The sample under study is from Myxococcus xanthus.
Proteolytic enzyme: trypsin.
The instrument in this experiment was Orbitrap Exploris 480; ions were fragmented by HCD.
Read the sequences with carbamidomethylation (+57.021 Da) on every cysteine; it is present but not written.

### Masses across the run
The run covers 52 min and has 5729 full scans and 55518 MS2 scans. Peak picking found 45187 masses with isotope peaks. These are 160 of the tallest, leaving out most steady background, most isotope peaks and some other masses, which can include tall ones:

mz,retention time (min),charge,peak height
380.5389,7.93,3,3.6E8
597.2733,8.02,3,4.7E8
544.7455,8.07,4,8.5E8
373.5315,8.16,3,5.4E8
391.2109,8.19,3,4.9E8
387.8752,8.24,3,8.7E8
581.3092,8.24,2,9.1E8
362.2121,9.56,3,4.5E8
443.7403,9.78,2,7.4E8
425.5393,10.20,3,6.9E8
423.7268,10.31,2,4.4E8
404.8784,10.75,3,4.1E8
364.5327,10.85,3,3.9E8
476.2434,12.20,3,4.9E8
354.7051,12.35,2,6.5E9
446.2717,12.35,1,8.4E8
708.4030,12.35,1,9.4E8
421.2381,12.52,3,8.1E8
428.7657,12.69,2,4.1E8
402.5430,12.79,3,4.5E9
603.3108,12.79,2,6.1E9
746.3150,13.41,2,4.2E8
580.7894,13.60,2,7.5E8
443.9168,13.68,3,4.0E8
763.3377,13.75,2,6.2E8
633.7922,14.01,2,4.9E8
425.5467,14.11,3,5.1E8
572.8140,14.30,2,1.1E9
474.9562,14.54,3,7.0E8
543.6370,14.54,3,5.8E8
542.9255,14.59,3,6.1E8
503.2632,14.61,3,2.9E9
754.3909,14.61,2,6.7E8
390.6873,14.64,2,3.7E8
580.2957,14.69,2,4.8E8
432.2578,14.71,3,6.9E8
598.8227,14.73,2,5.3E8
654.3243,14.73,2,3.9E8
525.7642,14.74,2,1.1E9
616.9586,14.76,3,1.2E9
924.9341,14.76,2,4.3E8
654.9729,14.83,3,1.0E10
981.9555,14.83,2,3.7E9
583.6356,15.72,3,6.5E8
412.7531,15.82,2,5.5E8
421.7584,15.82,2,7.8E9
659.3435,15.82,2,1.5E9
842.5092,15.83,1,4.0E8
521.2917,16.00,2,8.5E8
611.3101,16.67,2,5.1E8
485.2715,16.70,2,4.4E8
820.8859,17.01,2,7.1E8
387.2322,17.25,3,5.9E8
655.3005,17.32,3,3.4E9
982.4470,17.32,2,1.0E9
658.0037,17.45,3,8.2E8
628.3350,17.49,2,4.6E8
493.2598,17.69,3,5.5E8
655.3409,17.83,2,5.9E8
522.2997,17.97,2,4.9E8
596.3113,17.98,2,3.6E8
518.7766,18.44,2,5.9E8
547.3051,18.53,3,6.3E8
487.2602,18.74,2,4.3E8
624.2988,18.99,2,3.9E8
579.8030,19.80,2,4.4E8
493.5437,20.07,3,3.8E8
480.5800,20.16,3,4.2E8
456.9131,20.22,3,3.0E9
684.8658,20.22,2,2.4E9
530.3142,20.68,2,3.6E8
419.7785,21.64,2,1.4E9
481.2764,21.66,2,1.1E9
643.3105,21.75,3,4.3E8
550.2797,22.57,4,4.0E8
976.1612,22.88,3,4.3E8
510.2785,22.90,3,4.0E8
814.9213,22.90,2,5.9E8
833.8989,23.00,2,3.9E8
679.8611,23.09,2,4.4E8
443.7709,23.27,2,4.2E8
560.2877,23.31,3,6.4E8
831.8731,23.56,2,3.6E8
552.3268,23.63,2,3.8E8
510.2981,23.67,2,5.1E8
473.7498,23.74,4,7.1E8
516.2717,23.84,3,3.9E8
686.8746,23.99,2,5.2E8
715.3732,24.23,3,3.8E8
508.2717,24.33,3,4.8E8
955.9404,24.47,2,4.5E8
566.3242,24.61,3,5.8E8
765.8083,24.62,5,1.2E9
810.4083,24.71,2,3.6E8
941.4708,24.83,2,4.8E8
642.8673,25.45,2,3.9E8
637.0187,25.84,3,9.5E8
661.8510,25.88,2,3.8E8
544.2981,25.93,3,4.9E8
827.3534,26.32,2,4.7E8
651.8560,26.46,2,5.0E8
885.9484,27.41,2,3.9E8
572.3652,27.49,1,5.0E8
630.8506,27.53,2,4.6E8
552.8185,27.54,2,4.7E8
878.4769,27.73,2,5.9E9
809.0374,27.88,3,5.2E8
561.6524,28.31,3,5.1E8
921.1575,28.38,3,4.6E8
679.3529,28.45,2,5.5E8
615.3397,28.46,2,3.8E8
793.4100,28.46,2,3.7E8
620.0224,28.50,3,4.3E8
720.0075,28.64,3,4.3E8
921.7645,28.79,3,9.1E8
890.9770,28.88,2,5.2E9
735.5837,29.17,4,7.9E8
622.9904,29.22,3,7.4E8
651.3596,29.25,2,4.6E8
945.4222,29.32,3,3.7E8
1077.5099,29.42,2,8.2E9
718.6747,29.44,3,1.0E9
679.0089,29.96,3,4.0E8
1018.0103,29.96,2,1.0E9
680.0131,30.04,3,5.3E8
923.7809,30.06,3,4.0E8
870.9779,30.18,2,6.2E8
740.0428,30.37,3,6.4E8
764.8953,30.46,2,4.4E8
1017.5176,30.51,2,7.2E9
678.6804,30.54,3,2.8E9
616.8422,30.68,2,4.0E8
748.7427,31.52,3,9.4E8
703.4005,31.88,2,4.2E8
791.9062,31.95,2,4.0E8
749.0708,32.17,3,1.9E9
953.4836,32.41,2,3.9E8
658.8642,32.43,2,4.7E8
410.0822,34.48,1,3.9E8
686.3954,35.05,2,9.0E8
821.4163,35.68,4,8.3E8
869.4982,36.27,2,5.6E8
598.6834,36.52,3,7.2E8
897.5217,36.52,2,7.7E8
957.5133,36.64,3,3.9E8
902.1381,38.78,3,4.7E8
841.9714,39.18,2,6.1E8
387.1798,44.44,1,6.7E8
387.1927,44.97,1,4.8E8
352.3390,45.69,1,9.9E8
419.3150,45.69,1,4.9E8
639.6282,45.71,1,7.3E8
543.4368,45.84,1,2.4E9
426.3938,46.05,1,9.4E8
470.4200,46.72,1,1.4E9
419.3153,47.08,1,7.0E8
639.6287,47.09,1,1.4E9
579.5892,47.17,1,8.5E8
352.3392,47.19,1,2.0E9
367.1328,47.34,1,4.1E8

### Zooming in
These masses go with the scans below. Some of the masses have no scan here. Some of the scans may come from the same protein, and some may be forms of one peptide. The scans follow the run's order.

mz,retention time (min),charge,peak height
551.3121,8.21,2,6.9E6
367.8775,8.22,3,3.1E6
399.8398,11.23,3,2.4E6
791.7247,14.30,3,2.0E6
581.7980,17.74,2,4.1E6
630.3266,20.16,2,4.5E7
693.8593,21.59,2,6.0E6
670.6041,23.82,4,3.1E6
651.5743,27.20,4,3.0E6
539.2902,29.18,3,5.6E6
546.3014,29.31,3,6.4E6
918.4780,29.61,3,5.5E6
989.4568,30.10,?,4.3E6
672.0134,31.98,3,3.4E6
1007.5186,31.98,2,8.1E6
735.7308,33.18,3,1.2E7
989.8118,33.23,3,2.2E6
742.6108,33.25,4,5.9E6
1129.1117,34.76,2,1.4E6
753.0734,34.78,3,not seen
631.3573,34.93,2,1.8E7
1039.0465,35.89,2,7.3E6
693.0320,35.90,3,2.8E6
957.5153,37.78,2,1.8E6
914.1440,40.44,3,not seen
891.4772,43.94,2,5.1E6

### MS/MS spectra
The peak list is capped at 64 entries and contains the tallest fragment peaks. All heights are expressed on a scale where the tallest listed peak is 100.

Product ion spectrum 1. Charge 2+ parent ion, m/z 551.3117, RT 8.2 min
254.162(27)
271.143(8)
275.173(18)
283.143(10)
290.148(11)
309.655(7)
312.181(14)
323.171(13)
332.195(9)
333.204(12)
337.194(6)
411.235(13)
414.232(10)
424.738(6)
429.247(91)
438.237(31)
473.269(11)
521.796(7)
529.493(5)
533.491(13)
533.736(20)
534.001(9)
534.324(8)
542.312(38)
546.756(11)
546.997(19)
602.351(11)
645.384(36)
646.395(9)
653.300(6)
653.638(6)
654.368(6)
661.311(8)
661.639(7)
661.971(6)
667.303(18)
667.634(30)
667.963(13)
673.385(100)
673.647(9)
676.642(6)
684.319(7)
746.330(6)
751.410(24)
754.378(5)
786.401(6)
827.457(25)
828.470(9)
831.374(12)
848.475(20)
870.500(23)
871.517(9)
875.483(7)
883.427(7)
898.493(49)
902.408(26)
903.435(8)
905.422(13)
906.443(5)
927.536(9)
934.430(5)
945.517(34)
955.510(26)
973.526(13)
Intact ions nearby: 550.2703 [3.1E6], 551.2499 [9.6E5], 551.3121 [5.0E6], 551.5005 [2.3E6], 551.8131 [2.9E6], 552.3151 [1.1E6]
Peaks accounted for: 275.17 y3 +AGK; 332.20 y4 +G; 429.25 y5 +P; 654.37 y8 +PGA; 751.41 y9 +P; 848.48 y10 +P; 424.74 y10^2; 945.52 y11 +P; 473.27 y11^2; 254.16 b2 +RP; 602.35 b6; 673.39 b7 +A; 337.19 b7^2; 827.46 b9 +PG; 414.23 b9^2; 898.49 b10 +A; 955.51 b11 +G; 333.20 b3-18; 645.38 a7; 870.50 a10; 542.31 prec-18^2; 283.14 int. GAPG; 323.17 int. PPGA
Candidate: RPPPPGAPGAGK
Confidence: confident, 99%
From: Translation initiation factor IF-3 (infC, P48516)

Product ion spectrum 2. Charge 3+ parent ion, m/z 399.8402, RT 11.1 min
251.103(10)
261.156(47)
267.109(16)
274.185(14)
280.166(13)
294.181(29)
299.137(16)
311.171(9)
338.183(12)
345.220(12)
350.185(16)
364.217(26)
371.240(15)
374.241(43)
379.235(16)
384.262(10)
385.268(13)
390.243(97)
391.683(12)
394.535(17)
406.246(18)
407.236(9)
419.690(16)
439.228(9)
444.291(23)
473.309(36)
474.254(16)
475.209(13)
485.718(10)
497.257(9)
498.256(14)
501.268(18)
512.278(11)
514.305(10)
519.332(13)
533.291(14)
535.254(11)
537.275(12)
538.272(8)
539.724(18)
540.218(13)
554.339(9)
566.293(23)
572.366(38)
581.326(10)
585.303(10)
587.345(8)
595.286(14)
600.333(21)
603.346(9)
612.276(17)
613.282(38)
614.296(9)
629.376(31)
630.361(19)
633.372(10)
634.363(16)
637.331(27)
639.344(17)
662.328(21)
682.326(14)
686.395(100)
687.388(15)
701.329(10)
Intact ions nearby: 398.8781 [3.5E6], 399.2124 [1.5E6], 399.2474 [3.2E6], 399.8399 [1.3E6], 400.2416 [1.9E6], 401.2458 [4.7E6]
Peaks accounted for: 294.18 y2 +FK; 419.69 y6^2; 475.21 y7-18^2; 539.72 y8-18^2; 540.22 y8-17^2
Candidate: TEEHDYEFK
Confidence: fairly confident, 90%
From: Translation initiation factor IF-3 (infC, P48516)

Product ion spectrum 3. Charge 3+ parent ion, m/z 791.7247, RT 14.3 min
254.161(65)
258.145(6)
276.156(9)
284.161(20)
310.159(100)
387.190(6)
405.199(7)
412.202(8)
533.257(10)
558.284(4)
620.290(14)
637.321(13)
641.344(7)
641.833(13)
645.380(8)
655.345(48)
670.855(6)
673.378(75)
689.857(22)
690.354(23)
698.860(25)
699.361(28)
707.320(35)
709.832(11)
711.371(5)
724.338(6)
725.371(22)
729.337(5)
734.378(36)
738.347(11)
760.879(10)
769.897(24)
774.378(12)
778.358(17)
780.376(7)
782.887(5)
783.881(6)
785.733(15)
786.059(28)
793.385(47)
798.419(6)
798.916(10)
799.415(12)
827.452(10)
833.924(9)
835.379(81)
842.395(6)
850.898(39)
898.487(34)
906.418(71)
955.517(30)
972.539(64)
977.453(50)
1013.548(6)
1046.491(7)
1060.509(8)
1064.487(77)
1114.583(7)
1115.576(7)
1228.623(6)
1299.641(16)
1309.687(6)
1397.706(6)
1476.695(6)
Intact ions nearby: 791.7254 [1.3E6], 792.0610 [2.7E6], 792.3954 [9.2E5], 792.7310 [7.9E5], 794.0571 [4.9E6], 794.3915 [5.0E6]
Compared with scan 1, the neutral mass is about 1271.54 Da heavier. Shared peaks include scan 1's b2, b7, b9, b10 and b11. Moved by the same mass, divided by the ion's charge: that scan's y10^2 to 1060.51 (y22^2 here).
Peaks accounted for: 276.16 y2 +EK; 405.20 y3 +E; 533.26 y5 +GA; 620.29 y6 +S; 707.32 y7 +S; 778.36 y8 +A; 835.38 y9 +G; 906.42 y10 +A; 977.45 y11 +A; 1064.49 y12 +S; 709.83 y13^2 +K(+226.08); 738.35 y14^2 +G; 850.90 y17^2 +PGA; 1060.51 y22^2; 254.16 b2 +RP; 673.38 b7; 827.45 b9 +PG; 898.49 b10 +A; 955.52 b11 +G; 1309.69 b12 +K(+226.08); 655.35 b12^2; 698.86 b13^2 +S; 734.38 b14^2 +A; 769.90 b15^2 +A; 833.92 b17^2 +GA; 258.15 y2-18; 387.19 y3-18; 729.34 y14-18^2; 689.86 b13-18^2; 690.35 b13-17^2; 725.37 b14-18^2; 645.38 a7; 412.20 int. GK(+226.08); 699.36 b13^2+i
Candidate: RPPPPGAPGAGK(+226.08)SAAGASSGAEEK
Confidence: fairly confident, 90%
From: Translation initiation factor IF-3 (infC, P48516)

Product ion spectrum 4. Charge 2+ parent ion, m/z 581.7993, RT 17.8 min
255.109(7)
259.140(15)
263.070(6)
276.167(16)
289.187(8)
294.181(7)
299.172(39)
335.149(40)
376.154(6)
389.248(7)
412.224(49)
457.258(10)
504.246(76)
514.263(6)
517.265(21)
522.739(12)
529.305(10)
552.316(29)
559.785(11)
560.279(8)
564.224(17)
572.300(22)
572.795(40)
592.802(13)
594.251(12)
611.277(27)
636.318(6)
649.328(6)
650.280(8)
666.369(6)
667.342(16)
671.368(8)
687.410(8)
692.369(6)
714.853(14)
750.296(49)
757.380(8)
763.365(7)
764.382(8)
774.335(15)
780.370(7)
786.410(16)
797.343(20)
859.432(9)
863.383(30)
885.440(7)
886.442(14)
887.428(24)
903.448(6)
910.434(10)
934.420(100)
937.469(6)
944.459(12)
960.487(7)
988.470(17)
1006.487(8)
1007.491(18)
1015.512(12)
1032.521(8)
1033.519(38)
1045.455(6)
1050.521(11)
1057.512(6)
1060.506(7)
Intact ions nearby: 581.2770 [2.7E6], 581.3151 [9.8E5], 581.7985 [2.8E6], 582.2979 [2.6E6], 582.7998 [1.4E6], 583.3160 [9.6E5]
Peaks accounted for: 276.17 y2 +TR; 389.25 y3 +I; 552.32 y4 +Y; 667.34 y5 +D; 412.22 y6^2 +R; 611.28 b5; 774.34 b6 +Y; 887.43 b7 +I; 988.47 b8 +T; 259.14 y2-17; 649.33 y5-18; 517.27 y8-18^2; 594.25 b5-17; 859.43 a7; 572.80 prec-18^2
Candidate: (-17.03)-QLDRDYITR
Confidence: fairly confident, 90%
From: Uncharacterized AAA domain-containing protein ycf46 (MXAN_5695, Q1D0J0)

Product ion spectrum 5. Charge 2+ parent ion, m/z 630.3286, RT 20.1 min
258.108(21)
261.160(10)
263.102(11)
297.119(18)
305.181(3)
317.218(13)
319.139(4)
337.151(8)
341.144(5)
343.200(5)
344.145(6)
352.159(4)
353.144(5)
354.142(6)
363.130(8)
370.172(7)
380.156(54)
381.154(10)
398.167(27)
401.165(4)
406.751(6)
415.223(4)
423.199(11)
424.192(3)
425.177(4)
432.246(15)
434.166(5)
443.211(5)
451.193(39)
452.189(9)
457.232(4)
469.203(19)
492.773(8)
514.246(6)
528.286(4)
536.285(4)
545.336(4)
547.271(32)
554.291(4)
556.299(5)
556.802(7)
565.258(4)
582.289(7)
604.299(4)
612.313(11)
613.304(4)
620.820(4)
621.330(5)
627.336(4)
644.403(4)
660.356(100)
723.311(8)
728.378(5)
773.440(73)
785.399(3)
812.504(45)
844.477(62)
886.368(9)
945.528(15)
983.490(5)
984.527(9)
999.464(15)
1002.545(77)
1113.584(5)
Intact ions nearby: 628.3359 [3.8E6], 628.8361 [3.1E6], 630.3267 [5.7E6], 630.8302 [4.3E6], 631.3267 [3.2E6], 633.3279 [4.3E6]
Peaks accounted for: 317.22 y3 +VAK; 432.25 y4 +D; 547.27 y5 +D; 660.36 y6 +L; 773.44 y7 +I; 844.48 y8 +A; 945.53 y9 +T; 1002.55 y10 +G; 258.11 b2 +EQ; 984.53 y10-18; 492.77 y10-18^2; 1113.58 y11-17; 556.80 y11-18^2; 297.12 b3-18; 398.17 b4-18; 469.20 b5-18; 582.29 b6-18; 343.20 int. GTAI; 344.15 int. LDD; 401.17 int. DDVA; 443.21 int. LDDV; 457.23 int. ILDD
Candidate: EQGTAILDDVAK
Confidence: confident, 99%
From: Translation initiation factor IF-3 (infC, P48516)

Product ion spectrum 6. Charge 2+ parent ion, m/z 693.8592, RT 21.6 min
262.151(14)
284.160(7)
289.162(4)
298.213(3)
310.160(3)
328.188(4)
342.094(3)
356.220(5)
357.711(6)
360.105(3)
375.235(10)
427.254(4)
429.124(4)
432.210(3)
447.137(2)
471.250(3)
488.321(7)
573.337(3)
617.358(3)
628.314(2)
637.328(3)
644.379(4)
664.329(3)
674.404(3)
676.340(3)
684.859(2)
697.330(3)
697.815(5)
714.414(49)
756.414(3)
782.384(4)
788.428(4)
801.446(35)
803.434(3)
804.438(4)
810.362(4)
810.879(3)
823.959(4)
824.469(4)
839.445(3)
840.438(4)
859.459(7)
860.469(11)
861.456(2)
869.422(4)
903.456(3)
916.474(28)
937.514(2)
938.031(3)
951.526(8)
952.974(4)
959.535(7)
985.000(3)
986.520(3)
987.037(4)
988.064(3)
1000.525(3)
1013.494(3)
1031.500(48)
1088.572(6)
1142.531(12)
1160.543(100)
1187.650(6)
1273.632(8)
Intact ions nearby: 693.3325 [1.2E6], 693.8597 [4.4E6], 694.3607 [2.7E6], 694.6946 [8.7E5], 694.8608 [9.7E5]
Peaks accounted for: 262.15 y2 +SR; 375.24 y3 +L; 488.32 y4 +L; 617.36 y5 +E; 714.41 y6 +P; 357.71 y6^2; 801.45 y7 +S; 916.47 y8 +D; 1031.50 y9 +D; 1160.54 y10 +E; 1273.63 y11 +L; 356.22 b3 +LLE; 1013.49 y9-18; 1142.53 y10-18; 628.31 y11-18^2; 684.86 prec-18^2; 342.09 int. EDD-18; 360.11 int. EDD; 447.14 int. EDDS
Candidate: LLEDDSPELLSR
Confidence: confident, 99%
From: FKBP-type peptidyl-prolyl isomerase, trigger factor family (MXAN_1178, Q1DD35)
Likely interfering peptide: VVVEVADTGVGIAR, charge 2, m/z 692.89; its peaks: 298.21 b3; 427.25 b4; 788.43 y8; 859.46 y9

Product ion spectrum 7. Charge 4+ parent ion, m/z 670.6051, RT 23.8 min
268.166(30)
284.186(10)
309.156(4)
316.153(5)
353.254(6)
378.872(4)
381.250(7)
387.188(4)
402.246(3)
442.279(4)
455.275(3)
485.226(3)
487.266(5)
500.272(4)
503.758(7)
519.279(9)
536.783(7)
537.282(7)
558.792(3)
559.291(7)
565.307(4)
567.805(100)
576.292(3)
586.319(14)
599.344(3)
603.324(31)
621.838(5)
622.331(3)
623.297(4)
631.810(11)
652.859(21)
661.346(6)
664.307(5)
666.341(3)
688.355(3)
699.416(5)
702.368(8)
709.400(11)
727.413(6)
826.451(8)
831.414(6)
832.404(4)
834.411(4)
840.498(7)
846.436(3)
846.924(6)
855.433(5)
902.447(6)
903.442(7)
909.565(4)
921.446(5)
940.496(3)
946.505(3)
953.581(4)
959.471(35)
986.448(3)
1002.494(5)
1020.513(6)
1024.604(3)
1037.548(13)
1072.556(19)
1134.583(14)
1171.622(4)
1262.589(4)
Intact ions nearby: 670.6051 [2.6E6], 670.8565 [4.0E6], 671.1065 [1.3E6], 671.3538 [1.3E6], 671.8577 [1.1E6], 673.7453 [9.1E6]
Peaks accounted for: 826.45 y7; 940.50 y8 +N; 1037.55 y9 +P; 519.28 y9^2; 567.81 y10^2 +P; 378.87 y10^3; 603.32 y11^2 +A; 652.86 y12^2 +V; 709.40 y13^2 +L; 664.31 b6; 834.41 b8 +GL; 921.45 b9 +S; 1020.51 b10 +V; 631.81 b12^2 +NQ; 688.36 b13^2 +L; 559.29 y10-17^2; 1002.49 b10-18; 623.30 b12-17^2; 268.17 int. VAP; 309.16 int. PPN; 381.25 int. LVAP
Candidate: NSDPHIGLSVNQLVAPPNPQRPSNK
Confidence: fairly confident, 90%
From: Uncharacterized protein (MXAN_2365, Q1D9T8)

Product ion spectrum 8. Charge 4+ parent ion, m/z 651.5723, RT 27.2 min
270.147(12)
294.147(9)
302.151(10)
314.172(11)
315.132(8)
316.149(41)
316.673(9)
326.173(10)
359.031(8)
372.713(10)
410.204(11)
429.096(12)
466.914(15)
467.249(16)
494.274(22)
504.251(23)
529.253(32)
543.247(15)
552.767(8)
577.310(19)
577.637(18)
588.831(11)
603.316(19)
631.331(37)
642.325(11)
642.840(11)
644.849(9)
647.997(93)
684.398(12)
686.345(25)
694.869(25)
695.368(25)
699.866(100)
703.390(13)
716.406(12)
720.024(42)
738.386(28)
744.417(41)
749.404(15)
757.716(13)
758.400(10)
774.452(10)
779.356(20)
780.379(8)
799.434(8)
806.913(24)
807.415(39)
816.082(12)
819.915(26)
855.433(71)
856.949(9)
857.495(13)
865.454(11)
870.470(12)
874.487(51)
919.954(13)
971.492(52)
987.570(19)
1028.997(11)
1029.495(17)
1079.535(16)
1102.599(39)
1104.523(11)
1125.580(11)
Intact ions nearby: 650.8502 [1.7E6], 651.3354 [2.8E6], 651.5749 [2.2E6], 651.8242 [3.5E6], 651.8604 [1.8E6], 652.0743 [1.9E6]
Peaks accounted for: 494.27 y4; 631.33 y5 +H; 744.42 y6 +L; 372.71 y6^2; 857.50 y7 +I; 644.85 y11^2; 865.45 y15^2; 577.31 y15^3; 971.49 y17^2 +PD; 648.00 y17^3; 1029.00 y18^2 +D; 686.35 y18^3; 1079.54 y19^2 +T; 720.02 y19^3; 757.72 y20^3 +L; 856.95 y15-17^2; 315.13 b4-18; 529.25 b6-18; 1029.50 y18^2+i
Candidate: GTSSLTDPDGRPMPGNYILHATFR
Confidence: fairly confident, 90%
From: Uncharacterized protein (MXAN_2365, Q1D9T8)

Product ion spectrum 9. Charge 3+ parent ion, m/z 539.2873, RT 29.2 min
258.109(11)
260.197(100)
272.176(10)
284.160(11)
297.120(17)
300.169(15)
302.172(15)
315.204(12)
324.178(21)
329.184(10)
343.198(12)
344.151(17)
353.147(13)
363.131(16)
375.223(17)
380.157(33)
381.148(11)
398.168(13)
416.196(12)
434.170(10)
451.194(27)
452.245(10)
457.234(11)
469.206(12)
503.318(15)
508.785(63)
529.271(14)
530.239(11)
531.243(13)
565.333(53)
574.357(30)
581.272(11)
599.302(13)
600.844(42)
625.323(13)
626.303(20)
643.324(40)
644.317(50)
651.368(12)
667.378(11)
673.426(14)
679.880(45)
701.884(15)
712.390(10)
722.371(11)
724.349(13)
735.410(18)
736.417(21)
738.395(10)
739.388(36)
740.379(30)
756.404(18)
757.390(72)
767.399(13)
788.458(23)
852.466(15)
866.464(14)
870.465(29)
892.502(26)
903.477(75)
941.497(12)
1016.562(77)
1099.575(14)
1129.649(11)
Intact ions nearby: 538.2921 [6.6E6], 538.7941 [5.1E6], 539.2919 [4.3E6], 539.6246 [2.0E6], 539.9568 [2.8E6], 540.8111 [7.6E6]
Compared with scan 5, this peptide measures about 356.20 Da heavier. The peaks in common include scan 5's b2. Shifted by that mass: that scan's y3 to 673.43 (y6 here), y4 to 788.46 (y7 here), y5 to 903.48 (y8 here), y6 to 1016.56 (y9 here), y7 to 1129.65 (y10 here).
Peaks accounted for: 260.20 y2 +LK; 375.22 y3 +D; 503.32 y4 +K; 574.36 y5 +A; 673.43 y6 +V; 788.46 y7 +D; 903.48 y8 +D; 452.25 y8^2; 1016.56 y9 +L; 508.79 y9^2; 1129.65 y10 +I; 565.33 y10^2; 600.84 y11^2 +A; 651.37 y12^2 +T; 679.88 y13^2 +G; 258.11 b2 +EQ; 297.12 b3-18; 398.17 b4-18; 469.21 b5-18; 343.20 int. GTAI
Candidate: EQGTAILDDVAKDLK
Confidence: confident, 99%
From: Translation initiation factor IF-3 (infC, P48516)

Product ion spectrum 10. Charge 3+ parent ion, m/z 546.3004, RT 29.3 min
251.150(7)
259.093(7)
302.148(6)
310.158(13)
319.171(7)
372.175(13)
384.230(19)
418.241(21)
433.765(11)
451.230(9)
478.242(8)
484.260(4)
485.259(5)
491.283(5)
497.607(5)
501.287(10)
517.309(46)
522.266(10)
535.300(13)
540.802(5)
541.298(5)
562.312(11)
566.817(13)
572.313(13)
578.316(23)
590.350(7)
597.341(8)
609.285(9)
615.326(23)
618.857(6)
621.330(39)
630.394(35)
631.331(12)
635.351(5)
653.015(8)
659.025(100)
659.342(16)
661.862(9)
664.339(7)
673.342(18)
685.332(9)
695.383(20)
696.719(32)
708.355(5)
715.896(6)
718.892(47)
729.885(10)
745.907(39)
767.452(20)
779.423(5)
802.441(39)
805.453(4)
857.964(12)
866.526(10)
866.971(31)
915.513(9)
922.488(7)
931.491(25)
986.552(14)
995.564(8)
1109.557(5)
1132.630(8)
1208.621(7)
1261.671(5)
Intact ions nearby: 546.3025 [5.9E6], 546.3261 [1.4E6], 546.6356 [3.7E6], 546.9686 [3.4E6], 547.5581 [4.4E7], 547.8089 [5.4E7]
Peaks accounted for: 501.29 y2 +K(+226.08)K; 251.15 y2^2; 802.44 y5 +GIM; 915.51 y6 +L; 986.55 y7 +A; 562.31 y8^2 +H; 618.86 y9^2 +L; 718.89 y11^2 +AE; 418.24 b8^2; 745.91 b12^2; 484.26 y2-17; 485.26 y7-17^2; 451.23 int. AELH
Candidate: SLAELHALGIMK(+226.08)K
Confidence: leaning, 75%
Other contenders: SLAELHALGIMKK(+226.08) (doubtful, 10%)
These differ only in where the modification sits.
From: FKBP-type peptidyl-prolyl isomerase, trigger factor family (MXAN_1178, Q1DD35)

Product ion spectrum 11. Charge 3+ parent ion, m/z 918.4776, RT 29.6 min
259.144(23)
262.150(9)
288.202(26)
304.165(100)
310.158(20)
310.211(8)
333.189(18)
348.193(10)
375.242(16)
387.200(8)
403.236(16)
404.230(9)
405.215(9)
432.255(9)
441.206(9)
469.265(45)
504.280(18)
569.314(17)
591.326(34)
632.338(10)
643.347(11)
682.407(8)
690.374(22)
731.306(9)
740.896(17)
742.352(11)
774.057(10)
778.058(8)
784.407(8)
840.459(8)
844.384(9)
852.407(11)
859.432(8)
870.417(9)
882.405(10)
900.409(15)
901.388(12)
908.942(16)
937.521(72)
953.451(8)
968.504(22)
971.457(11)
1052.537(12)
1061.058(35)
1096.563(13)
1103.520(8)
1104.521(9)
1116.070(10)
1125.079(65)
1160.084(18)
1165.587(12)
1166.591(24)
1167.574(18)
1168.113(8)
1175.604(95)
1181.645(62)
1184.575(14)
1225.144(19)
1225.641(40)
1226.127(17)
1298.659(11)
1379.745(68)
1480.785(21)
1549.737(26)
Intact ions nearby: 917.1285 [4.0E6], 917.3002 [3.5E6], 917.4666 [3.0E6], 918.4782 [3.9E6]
Peaks accounted for: 262.15 y2 +SR; 333.19 y3 +A; 432.26 y4 +V; 569.31 y5 +H; 682.41 y6 +L; 840.46 y8 +SA; 937.52 y9 +P; 469.27 y9^2; 1181.65 y11 +PF; 591.33 y11^2; 1379.75 y13 +PT; 690.37 y13^2; 1480.79 y14 +T; 740.90 y14^2; 968.50 y16^2 +TK(+226.08); 1061.06 y18^2 +GQ; 1096.56 y19^2 +A; 1125.08 y20^2 +G; 1175.60 y21^2 +T; 1225.14 y22^2 +V; 1298.66 y23^2 +F; 304.17 b3 +GVF; 403.24 b4 +V; 504.28 b5 +T; 632.34 b7 +GA; 1052.54 y18-17^2; 1116.07 y20-18^2; 1166.59 y21-18^2; 348.19 int. FVT; 405.22 int. FVTG; 1225.64 y22^2+i
Candidate: GVFVTGAGQTK(+226.08)TPTPFPSALHVASR picked at isotope +1
Confidence: fairly confident, 90%
From: Uncharacterized protein (MXAN_2365, Q1D9T8)

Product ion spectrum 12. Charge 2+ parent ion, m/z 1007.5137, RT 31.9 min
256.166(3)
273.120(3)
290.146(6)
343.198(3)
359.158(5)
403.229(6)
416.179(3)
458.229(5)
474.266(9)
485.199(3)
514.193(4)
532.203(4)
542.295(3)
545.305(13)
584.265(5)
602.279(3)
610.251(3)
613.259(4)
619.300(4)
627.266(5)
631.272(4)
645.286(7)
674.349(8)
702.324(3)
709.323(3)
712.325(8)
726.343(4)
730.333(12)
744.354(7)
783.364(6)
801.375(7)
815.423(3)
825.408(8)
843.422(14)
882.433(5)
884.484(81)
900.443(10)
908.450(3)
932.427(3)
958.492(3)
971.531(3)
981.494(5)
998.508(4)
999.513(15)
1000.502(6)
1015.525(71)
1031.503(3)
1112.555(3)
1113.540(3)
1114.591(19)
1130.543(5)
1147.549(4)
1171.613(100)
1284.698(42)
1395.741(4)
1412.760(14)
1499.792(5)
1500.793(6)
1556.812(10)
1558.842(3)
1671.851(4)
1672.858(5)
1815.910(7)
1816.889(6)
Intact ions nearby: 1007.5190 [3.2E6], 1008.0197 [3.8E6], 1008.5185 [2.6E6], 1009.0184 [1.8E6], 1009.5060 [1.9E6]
Peaks accounted for: 290.15 y2 +DR; 403.23 y3 +L; 474.27 y4 +A; 545.31 y5 +A; 674.35 y6 +E; 884.48 y8 +PL; 1015.53 y9 +M; 1114.59 y10 +V; 1171.61 y11 +G; 1284.70 y12 +L; 1412.76 y13 +Q; 1499.79 y14 +S; 1556.81 y15 +G; 1671.85 y16 +D; 908.45 y18^2 +GS; 256.17 b3 +VVG; 343.20 b4 +S; 458.23 b5 +D; 602.28 b7 +GS; 730.33 b8 +Q; 843.42 b9 +L; 900.44 b10 +G; 999.51 b11 +V; 1130.54 b12 +M; 273.12 y2-17; 1395.74 y13-17; 584.27 b7-18; 712.33 b8-18; 825.41 b9-18; 882.43 b10-18; 981.49 b11-18; 815.42 a9; 998.51 prec-18^2; 359.16 int. VGSD; 1500.79 y14+i; 1672.86 y16+i
Candidate: VVGSDGSQLGVMPLEAALDR
Confidence: confident, 99%
From: Translation initiation factor IF-3 (infC, P48516)

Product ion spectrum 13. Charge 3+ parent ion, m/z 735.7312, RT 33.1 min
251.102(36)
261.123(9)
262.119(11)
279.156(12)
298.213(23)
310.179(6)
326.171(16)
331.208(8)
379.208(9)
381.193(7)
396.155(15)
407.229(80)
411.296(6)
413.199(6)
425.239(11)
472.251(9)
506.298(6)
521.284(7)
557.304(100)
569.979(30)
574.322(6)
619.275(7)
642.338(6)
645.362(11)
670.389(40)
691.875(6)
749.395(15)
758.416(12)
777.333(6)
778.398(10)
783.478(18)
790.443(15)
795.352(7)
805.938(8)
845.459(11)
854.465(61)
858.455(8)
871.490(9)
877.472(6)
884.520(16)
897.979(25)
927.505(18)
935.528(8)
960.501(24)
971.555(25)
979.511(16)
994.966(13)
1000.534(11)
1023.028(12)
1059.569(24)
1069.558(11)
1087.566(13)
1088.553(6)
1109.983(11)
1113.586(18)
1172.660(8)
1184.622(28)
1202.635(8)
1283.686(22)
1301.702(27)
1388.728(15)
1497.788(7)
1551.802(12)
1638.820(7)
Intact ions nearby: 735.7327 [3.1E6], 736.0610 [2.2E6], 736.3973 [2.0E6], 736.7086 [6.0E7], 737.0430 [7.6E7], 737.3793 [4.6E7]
Peaks accounted for: 331.21 y3 +GVR; 557.30 y5 +PE; 279.16 y5^2; 670.39 y6 +I; 783.48 y7 +L; 884.52 y8 +T; 971.56 y9 +S; 871.49 b9; 1000.53 b10 +E; 1087.57 b11 +S; 858.46 y16-17^2; 979.51 y19-18^2; 854.47 b9-17; 1069.56 b11-18; 1059.57 a11
Candidate: KTGVSVEGIESFSTLIPEGVR
Confidence: confident, 99%
From: Uncharacterized AAA domain-containing protein ycf46 (MXAN_5695, Q1D0J0)
Likely interfering peptide: YSYSPLDVVAWHGNLVPYK, charge 3, m/z 736.71; its peaks: 251.10 b2; 310.18 y2; 407.23 y3; 506.30 y4; 790.44 y7; 927.51 y8; 1113.59 y9; 1184.62 y10; 1283.69 y11; 1497.79 y13

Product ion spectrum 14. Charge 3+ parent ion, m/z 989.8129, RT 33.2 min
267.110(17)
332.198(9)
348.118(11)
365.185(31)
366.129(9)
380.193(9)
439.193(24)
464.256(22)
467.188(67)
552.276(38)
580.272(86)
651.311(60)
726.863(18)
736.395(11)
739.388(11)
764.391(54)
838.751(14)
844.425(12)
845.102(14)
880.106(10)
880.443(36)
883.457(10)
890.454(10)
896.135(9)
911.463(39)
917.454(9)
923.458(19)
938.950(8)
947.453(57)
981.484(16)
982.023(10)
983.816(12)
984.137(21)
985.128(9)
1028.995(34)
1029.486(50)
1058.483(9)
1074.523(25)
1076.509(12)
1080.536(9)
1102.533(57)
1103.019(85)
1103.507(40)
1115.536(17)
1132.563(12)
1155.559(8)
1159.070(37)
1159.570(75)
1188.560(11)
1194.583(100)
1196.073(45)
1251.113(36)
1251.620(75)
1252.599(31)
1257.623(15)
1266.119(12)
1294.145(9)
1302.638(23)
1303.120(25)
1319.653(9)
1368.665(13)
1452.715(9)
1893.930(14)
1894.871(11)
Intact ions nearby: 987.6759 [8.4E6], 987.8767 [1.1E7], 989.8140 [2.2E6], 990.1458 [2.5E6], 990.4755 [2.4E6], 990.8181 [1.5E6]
Peaks accounted for: 365.19 y3 +MSK; 464.26 y4 +V; 739.39 y6 +FQ; 1452.72 y12; 726.86 y12^2; 1893.93 y16; 947.45 y16^2; 1029.00 y17^2 +Y; 1102.53 y18^2 +F; 1159.07 y19^2 +L; 1194.58 y20^2 +A; 1251.11 y21^2 +L; 1319.65 y22^2 +H; 880.11 y22^3; 467.19 b4; 580.27 b5 +L; 651.31 b6 +A; 764.39 b7 +L; 911.46 b8 +F; 1074.52 b9 +Y; 1058.48 b18^2; 1188.56 b20^2 +LF; 1252.60 b21^2 +Q; 938.95 y16-17^2; 439.19 a4; 552.28 a5; 736.40 a7; 983.82 prec-18^3; 984.14 prec-17^3; 267.11 int. EH; 332.20 int. ALF; 380.19 int. EHL; 1159.57 y19^2+i; 1251.62 y21^2+i
Candidate: AEEHLALFYPQTDAERDELFQVMSK
Confidence: confident, 99%
From: Uncharacterized AAA domain-containing protein ycf46 (MXAN_5695, Q1D0J0)

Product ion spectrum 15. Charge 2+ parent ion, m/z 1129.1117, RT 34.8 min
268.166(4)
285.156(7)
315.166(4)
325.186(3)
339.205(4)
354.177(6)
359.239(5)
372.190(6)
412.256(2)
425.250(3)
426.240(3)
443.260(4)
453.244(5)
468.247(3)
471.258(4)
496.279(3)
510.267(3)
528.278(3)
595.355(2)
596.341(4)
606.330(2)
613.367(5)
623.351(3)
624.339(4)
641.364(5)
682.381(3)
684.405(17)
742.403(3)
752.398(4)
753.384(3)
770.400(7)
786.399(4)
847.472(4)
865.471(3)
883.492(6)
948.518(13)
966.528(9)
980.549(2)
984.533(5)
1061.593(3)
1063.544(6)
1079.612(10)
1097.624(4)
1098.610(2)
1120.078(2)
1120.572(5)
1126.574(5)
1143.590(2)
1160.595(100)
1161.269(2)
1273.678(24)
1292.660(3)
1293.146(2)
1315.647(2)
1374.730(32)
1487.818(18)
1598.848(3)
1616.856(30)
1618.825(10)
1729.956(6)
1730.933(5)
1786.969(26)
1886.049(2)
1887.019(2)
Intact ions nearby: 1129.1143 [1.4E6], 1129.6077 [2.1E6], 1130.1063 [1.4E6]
Peaks accounted for: 359.24 y3 +ALR; 684.41 y6 +PVE; 847.47 y7 +Y; 948.52 y8 +T; 1063.54 y9 +D; 1160.60 y10 +P; 1273.68 y11 +L; 1374.73 y12 +T; 1487.82 y13 +L; 1616.86 y14 +E; 1729.96 y15 +I; 865.47 y15^2; 1786.97 y16 +G; 1886.05 y17 +V; 285.16 b3 +VGQ; 372.19 b4 +S; 471.26 b5 +V; 528.28 b6 +G; 641.36 b7 +I; 770.40 b8 +E; 883.49 b9 +L; 984.53 b10 +T; 1097.62 b11 +L; 1598.85 y14-18; 354.18 b4-18; 453.24 b5-18; 510.27 b6-18; 623.35 b7-18; 624.34 b7-17; 752.40 b8-18; 753.38 b8-17; 966.53 b10-18; 1079.61 b11-18; 1292.66 b13-17; 443.26 a5; 613.37 a7; 315.17 int. QSV
Candidate: VGQSVGIELTLPDTYPVEALR
Confidence: confident, 99%
From: FKBP-type peptidyl-prolyl isomerase, trigger factor family (MXAN_1178, Q1DD35)

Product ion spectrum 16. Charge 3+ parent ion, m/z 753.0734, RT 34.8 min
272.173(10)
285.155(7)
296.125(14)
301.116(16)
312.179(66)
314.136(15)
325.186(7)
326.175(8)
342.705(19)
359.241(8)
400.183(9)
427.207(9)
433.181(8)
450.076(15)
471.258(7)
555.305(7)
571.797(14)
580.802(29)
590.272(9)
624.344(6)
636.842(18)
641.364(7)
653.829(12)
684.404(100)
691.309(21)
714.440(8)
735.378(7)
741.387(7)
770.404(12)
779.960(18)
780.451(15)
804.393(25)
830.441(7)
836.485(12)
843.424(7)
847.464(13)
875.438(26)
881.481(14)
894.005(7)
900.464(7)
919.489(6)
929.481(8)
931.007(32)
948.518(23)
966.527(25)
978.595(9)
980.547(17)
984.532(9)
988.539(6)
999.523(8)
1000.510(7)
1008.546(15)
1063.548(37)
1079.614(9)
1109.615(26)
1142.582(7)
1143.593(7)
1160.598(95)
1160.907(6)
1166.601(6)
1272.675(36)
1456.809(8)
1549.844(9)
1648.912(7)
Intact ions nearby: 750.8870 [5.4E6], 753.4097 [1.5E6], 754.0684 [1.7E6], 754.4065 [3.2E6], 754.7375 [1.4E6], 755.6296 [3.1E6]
Same neutral mass as scan 15, in a different charge state and at about the same time. The peaks in common include that scan's b8, b10, y3, y6, y7, y8, y9 and y10.
Peaks accounted for: 359.24 y3 +ALR; 684.40 y6 +PVE; 342.71 y6^2; 847.46 y7 +Y; 948.52 y8 +T; 1063.55 y9 +D; 1160.60 y10 +P; 580.80 y10^2; 285.16 b3 +VGQ; 471.26 b5 +SV; 641.36 b7 +GI; 770.40 b8 +E; 984.53 b10 +LT; 830.44 y7-17; 1142.58 y10-18; 571.80 y10-18^2; 624.34 b7-17; 966.53 b10-18; 1079.61 b11-18; 296.13 int. PDT-18; 314.14 int. PDT; 1143.59 y10-18+i
Candidate: VGQSVGIELTLPDTYPVEALR
Confidence: confident, 99%
From: FKBP-type peptidyl-prolyl isomerase, trigger factor family (MXAN_1178, Q1DD35)
Likely interfering peptide: DGQVVIRPIMYIALTYDHR, charge 3, m/z 754.07; its peaks: 301.12 b3; 312.18 y2; 400.18 b4; 427.21 y3; 590.27 y4; 875.44 y7; 1109.62 b10; 1272.68 b11; 1456.81 b13

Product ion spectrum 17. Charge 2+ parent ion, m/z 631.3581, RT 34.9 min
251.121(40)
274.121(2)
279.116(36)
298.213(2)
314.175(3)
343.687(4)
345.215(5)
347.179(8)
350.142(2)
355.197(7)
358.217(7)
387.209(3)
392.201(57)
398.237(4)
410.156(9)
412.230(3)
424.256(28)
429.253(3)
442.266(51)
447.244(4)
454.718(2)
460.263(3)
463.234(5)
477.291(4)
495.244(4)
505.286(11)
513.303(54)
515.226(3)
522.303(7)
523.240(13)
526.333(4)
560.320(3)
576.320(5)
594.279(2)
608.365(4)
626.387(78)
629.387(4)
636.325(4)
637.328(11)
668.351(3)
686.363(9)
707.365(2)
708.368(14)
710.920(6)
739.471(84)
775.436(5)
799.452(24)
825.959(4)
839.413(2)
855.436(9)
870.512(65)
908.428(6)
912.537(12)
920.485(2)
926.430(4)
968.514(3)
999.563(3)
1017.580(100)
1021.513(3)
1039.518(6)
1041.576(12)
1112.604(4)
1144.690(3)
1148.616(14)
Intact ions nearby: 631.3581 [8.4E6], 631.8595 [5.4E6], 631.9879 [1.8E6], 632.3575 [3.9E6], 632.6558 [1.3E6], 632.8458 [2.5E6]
Peaks accounted for: 345.22 y3 +TPK; 442.27 y4 +P; 513.30 y5 +A; 626.39 y6 +L; 739.47 y7 +I; 870.51 y8 +M; 1017.58 y9 +F; 1148.62 y10 +M; 392.20 b3 +LMF; 523.24 b4 +M; 636.33 b5 +I; 424.26 y4-18; 999.56 y9-18; 495.24 a4; 251.12 int. MF-28; 279.12 int. MF; 298.21 int. ILA; 358.22 int. MIL; 410.16 int. MFM; 429.25 int. MILA; 505.29 int. FMIL
Candidate: LMFMILAPTPK
Confidence: confident, 99%
From: Translation initiation factor IF-3 (infC, P48516)
Likely interfering peptide: VYDHPNLSLFADYLAR, charge 3, m/z 631.99; its peaks: 515.23 b4; 522.30 y4; 637.33 y5; 708.37 y6; 855.44 y7; 968.51 y8; 1039.52 b9

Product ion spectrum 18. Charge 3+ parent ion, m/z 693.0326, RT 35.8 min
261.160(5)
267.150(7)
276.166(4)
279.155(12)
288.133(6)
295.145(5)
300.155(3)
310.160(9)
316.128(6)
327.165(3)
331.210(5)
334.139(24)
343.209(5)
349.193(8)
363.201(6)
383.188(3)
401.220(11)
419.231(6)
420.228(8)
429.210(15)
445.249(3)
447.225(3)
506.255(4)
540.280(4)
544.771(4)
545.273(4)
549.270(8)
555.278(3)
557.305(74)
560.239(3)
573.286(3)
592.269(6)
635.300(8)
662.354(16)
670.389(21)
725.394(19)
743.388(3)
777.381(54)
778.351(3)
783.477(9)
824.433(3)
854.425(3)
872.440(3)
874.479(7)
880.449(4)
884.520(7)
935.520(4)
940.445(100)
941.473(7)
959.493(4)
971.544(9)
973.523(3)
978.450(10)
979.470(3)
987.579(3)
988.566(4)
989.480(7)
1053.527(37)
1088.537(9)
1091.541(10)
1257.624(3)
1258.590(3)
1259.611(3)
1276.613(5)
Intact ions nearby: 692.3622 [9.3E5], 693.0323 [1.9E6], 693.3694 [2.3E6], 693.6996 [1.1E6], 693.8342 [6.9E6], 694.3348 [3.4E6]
Against scan 13, the neutral mass is about 128.10 Da lighter. Shared peaks include that scan's y3, y5, y5^2, y6, y7, y8 and y9. Moved by the same mass: scan 13's b9 to 743.39 (b8 here), b10 to 872.44 (b9 here).
Peaks accounted for: 331.21 y3 +GVR; 557.31 y5 +PE; 279.16 y5^2; 670.39 y6 +I; 783.48 y7 +L; 884.52 y8 +T; 971.54 y9 +S; 573.29 b6; 743.39 b8 +GI; 872.44 b9 +E; 540.28 y5-17; 327.17 b4-18; 555.28 b6-18; 725.39 b8-18; 854.43 b9-18; 941.47 b10-18; 1088.54 b11-18; 1276.61 b13-18; 300.16 int. EGI
Candidate: TGVSVEGIESFSTLIPEGVR
Confidence: fairly confident, 90%
From: Uncharacterized AAA domain-containing protein ycf46 (MXAN_5695, Q1D0J0)
Likely interfering peptide: EGFLYDLEAMAK, charge 2, m/z 693.83; its peaks: 334.14 b3; 349.19 y3; 420.23 y4; 447.23 b4; 549.27 y5; 662.35 y6; 777.38 y7; 940.45 y8; 1053.53 y9; 1257.62 y11

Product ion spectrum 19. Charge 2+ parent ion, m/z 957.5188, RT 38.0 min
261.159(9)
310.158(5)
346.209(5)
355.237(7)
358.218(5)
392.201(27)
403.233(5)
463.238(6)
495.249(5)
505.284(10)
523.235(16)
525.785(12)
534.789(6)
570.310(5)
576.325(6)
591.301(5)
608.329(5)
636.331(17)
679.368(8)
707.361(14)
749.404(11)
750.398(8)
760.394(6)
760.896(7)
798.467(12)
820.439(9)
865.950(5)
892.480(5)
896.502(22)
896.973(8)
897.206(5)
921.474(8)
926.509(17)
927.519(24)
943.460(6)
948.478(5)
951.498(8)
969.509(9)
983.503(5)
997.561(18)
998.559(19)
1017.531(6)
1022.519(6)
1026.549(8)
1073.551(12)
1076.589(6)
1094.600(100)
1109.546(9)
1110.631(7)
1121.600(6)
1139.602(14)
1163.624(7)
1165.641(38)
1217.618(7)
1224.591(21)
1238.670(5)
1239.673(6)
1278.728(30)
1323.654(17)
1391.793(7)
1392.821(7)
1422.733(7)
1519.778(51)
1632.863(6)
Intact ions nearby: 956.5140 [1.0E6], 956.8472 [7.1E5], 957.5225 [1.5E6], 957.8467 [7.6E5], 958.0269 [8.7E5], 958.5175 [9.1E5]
Relative to scan 17, the neutral mass is about 652.32 Da heavier. Shared peaks include that scan's b3, b4 and b5. Moved by the same mass: scan 17's y4 to 1094.60 (y8 here), y5 to 1165.64 (y9 here), y6 to 1278.73 (y10 here), y7 to 1391.79 (y11 here).
Peaks accounted for: 346.21 y3 +AQK; 896.50 y6 +PK(+226.08)V; 997.56 y7 +T; 1094.60 y8 +P; 1165.64 y9 +A; 1278.73 y10 +L; 1391.79 y11 +I; 392.20 b3 +LMF; 523.24 b4 +M; 636.33 b5 +I; 749.40 b6 +L; 820.44 b7 +A; 1076.59 y8-18; 892.48 y14-17^2; 495.25 a4; 608.33 a5; 358.22 int. MIL; 505.28 int. FMIL; 750.40 int. PK(+226.08)VAQ; 998.56 y7+i
Candidate: LMFMILAPTPK(+226.08)VAQK
Confidence: fairly confident, 90%
From: Translation initiation factor IF-3 (infC, P48516)

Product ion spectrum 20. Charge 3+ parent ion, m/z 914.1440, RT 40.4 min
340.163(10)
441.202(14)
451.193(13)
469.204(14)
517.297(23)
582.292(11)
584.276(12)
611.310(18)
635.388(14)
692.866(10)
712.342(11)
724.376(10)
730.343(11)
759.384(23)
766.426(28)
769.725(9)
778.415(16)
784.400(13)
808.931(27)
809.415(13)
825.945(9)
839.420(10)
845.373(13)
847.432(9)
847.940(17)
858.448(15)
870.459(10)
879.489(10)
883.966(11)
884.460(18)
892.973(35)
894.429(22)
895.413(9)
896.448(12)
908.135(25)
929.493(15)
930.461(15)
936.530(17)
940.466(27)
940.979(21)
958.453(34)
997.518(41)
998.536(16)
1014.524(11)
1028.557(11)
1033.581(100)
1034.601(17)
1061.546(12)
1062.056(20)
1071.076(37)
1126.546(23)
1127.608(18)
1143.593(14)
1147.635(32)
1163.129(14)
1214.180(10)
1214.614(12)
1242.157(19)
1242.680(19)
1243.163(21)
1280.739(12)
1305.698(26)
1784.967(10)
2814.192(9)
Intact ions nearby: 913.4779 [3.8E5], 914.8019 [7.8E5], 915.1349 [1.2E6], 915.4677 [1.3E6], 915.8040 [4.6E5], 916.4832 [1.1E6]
Compared with scan 9, this peptide measures about 1124.57 Da heavier. Shifted by that mass, divided by the ion's charge: scan 9's y8^2 to 1014.52 (y18^2 here), y9^2 to 1071.08 (y19^2 here), y10^2 to 1127.61 (y20^2 here), y11^2 to 1163.13 (y21^2 here), y13^2 to 1242.16 (y23^2 here).
Peaks accounted for: 759.38 y6; 858.45 y7 +V; 929.49 y8 +A; 1028.56 y9 +V; 1143.59 y10 +D; 1014.52 y18^2; 1071.08 y19^2 +L; 1127.61 y20^2 +I; 1163.13 y21^2 +A; 1242.16 y23^2 +GT; 1126.55 y10-17; 1062.06 y19-18^2; 469.20 b5-18; 582.29 b6-18; 847.94 b16-18^2; 908.14 prec-18^3
Candidate: EQGTAILDDVAKDLKDVAVVEQMPR
Confidence: fairly confident, 90%
From: Translation initiation factor IF-3 (infC, P48516)

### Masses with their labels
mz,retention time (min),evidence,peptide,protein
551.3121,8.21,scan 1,RPPPPGAPGAGK,infC
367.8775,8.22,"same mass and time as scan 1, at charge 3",RPPPPGAPGAGK,infC
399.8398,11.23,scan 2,TEEHDYEFK,infC
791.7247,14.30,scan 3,RPPPPGAPGAGK(+226.08)SAAGASSGAEEK,infC
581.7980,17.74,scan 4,(-17.03)-QLDRDYITR,Uncharacterized AAA domain-containing protein ycf46 (Q1D0J0)
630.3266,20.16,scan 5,EQGTAILDDVAK,infC
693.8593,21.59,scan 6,LLEDDSPELLSR,"FKBP-type peptidyl-prolyl isomerase, trigger factor family (Q1DD35)"
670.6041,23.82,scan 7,NSDPHIGLSVNQLVAPPNPQRPSNK,Uncharacterized protein (Q1D9T8)
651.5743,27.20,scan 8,GTSSLTDPDGRPMPGNYILHATFR,Uncharacterized protein (Q1D9T8)
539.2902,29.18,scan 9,EQGTAILDDVAKDLK,infC
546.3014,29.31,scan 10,SLAELHALGIMK(+226.08)K (site uncertain),"FKBP-type peptidyl-prolyl isomerase, trigger factor family (Q1DD35)"
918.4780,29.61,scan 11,GVFVTGAGQTK(+226.08)TPTPFPSALHVASR picked at isotope +1,Uncharacterized protein (Q1D9T8)
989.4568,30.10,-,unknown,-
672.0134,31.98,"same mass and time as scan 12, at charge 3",VVGSDGSQLGVMPLEAALDR,infC
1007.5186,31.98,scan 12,VVGSDGSQLGVMPLEAALDR,infC
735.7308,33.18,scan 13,KTGVSVEGIESFSTLIPEGVR,Uncharacterized AAA domain-containing protein ycf46 (Q1D0J0)
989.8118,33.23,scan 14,AEEHLALFYPQTDAERDELFQVMSK,Uncharacterized AAA domain-containing protein ycf46 (Q1D0J0)
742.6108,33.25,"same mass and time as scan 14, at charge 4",AEEHLALFYPQTDAERDELFQVMSK,Uncharacterized AAA domain-containing protein ycf46 (Q1D0J0)
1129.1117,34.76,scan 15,VGQSVGIELTLPDTYPVEALR,"FKBP-type peptidyl-prolyl isomerase, trigger factor family (Q1DD35)"
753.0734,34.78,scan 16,VGQSVGIELTLPDTYPVEALR,"FKBP-type peptidyl-prolyl isomerase, trigger factor family (Q1DD35)"
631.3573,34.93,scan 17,LMFMILAPTPK,infC
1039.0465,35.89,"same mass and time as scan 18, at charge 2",TGVSVEGIESFSTLIPEGVR,Uncharacterized AAA domain-containing protein ycf46 (Q1D0J0)
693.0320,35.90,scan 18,TGVSVEGIESFSTLIPEGVR,Uncharacterized AAA domain-containing protein ycf46 (Q1D0J0)
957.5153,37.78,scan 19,LMFMILAPTPK(+226.08)VAQK,infC
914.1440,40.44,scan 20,EQGTAILDDVAKDLKDVAVVEQMPR,infC
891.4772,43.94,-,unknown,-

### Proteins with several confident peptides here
- Scans 1, 2, 3, 5, 9, 12, 17, 19 and 20: 9 peptides of Translation initiation factor IF-3 (infC, P48516). These scans cover residues 28-47, 104-112, 141-165, 170-184 and 198-221 of its 247 residues.
- Scans 4, 13, 14 and 18: 4 peptides of Uncharacterized AAA domain-containing protein ycf46 (MXAN_5695, Q1D0J0). These scans cover residues 450-495 and 565-573 of its 585 residues.
- Scans 6, 10, 15 and 16: 3 peptides of FKBP-type peptidyl-prolyl isomerase, trigger factor family (MXAN_1178, Q1DD35). These scans cover residues 61-73, 186-206 and 224-235 of its 410 residues.
- Scans 7, 8 and 11: 3 peptides of Uncharacterized protein (MXAN_2365, Q1D9T8). These scans cover residues 287-311, 347-370 and 541-565 of its 565 residues.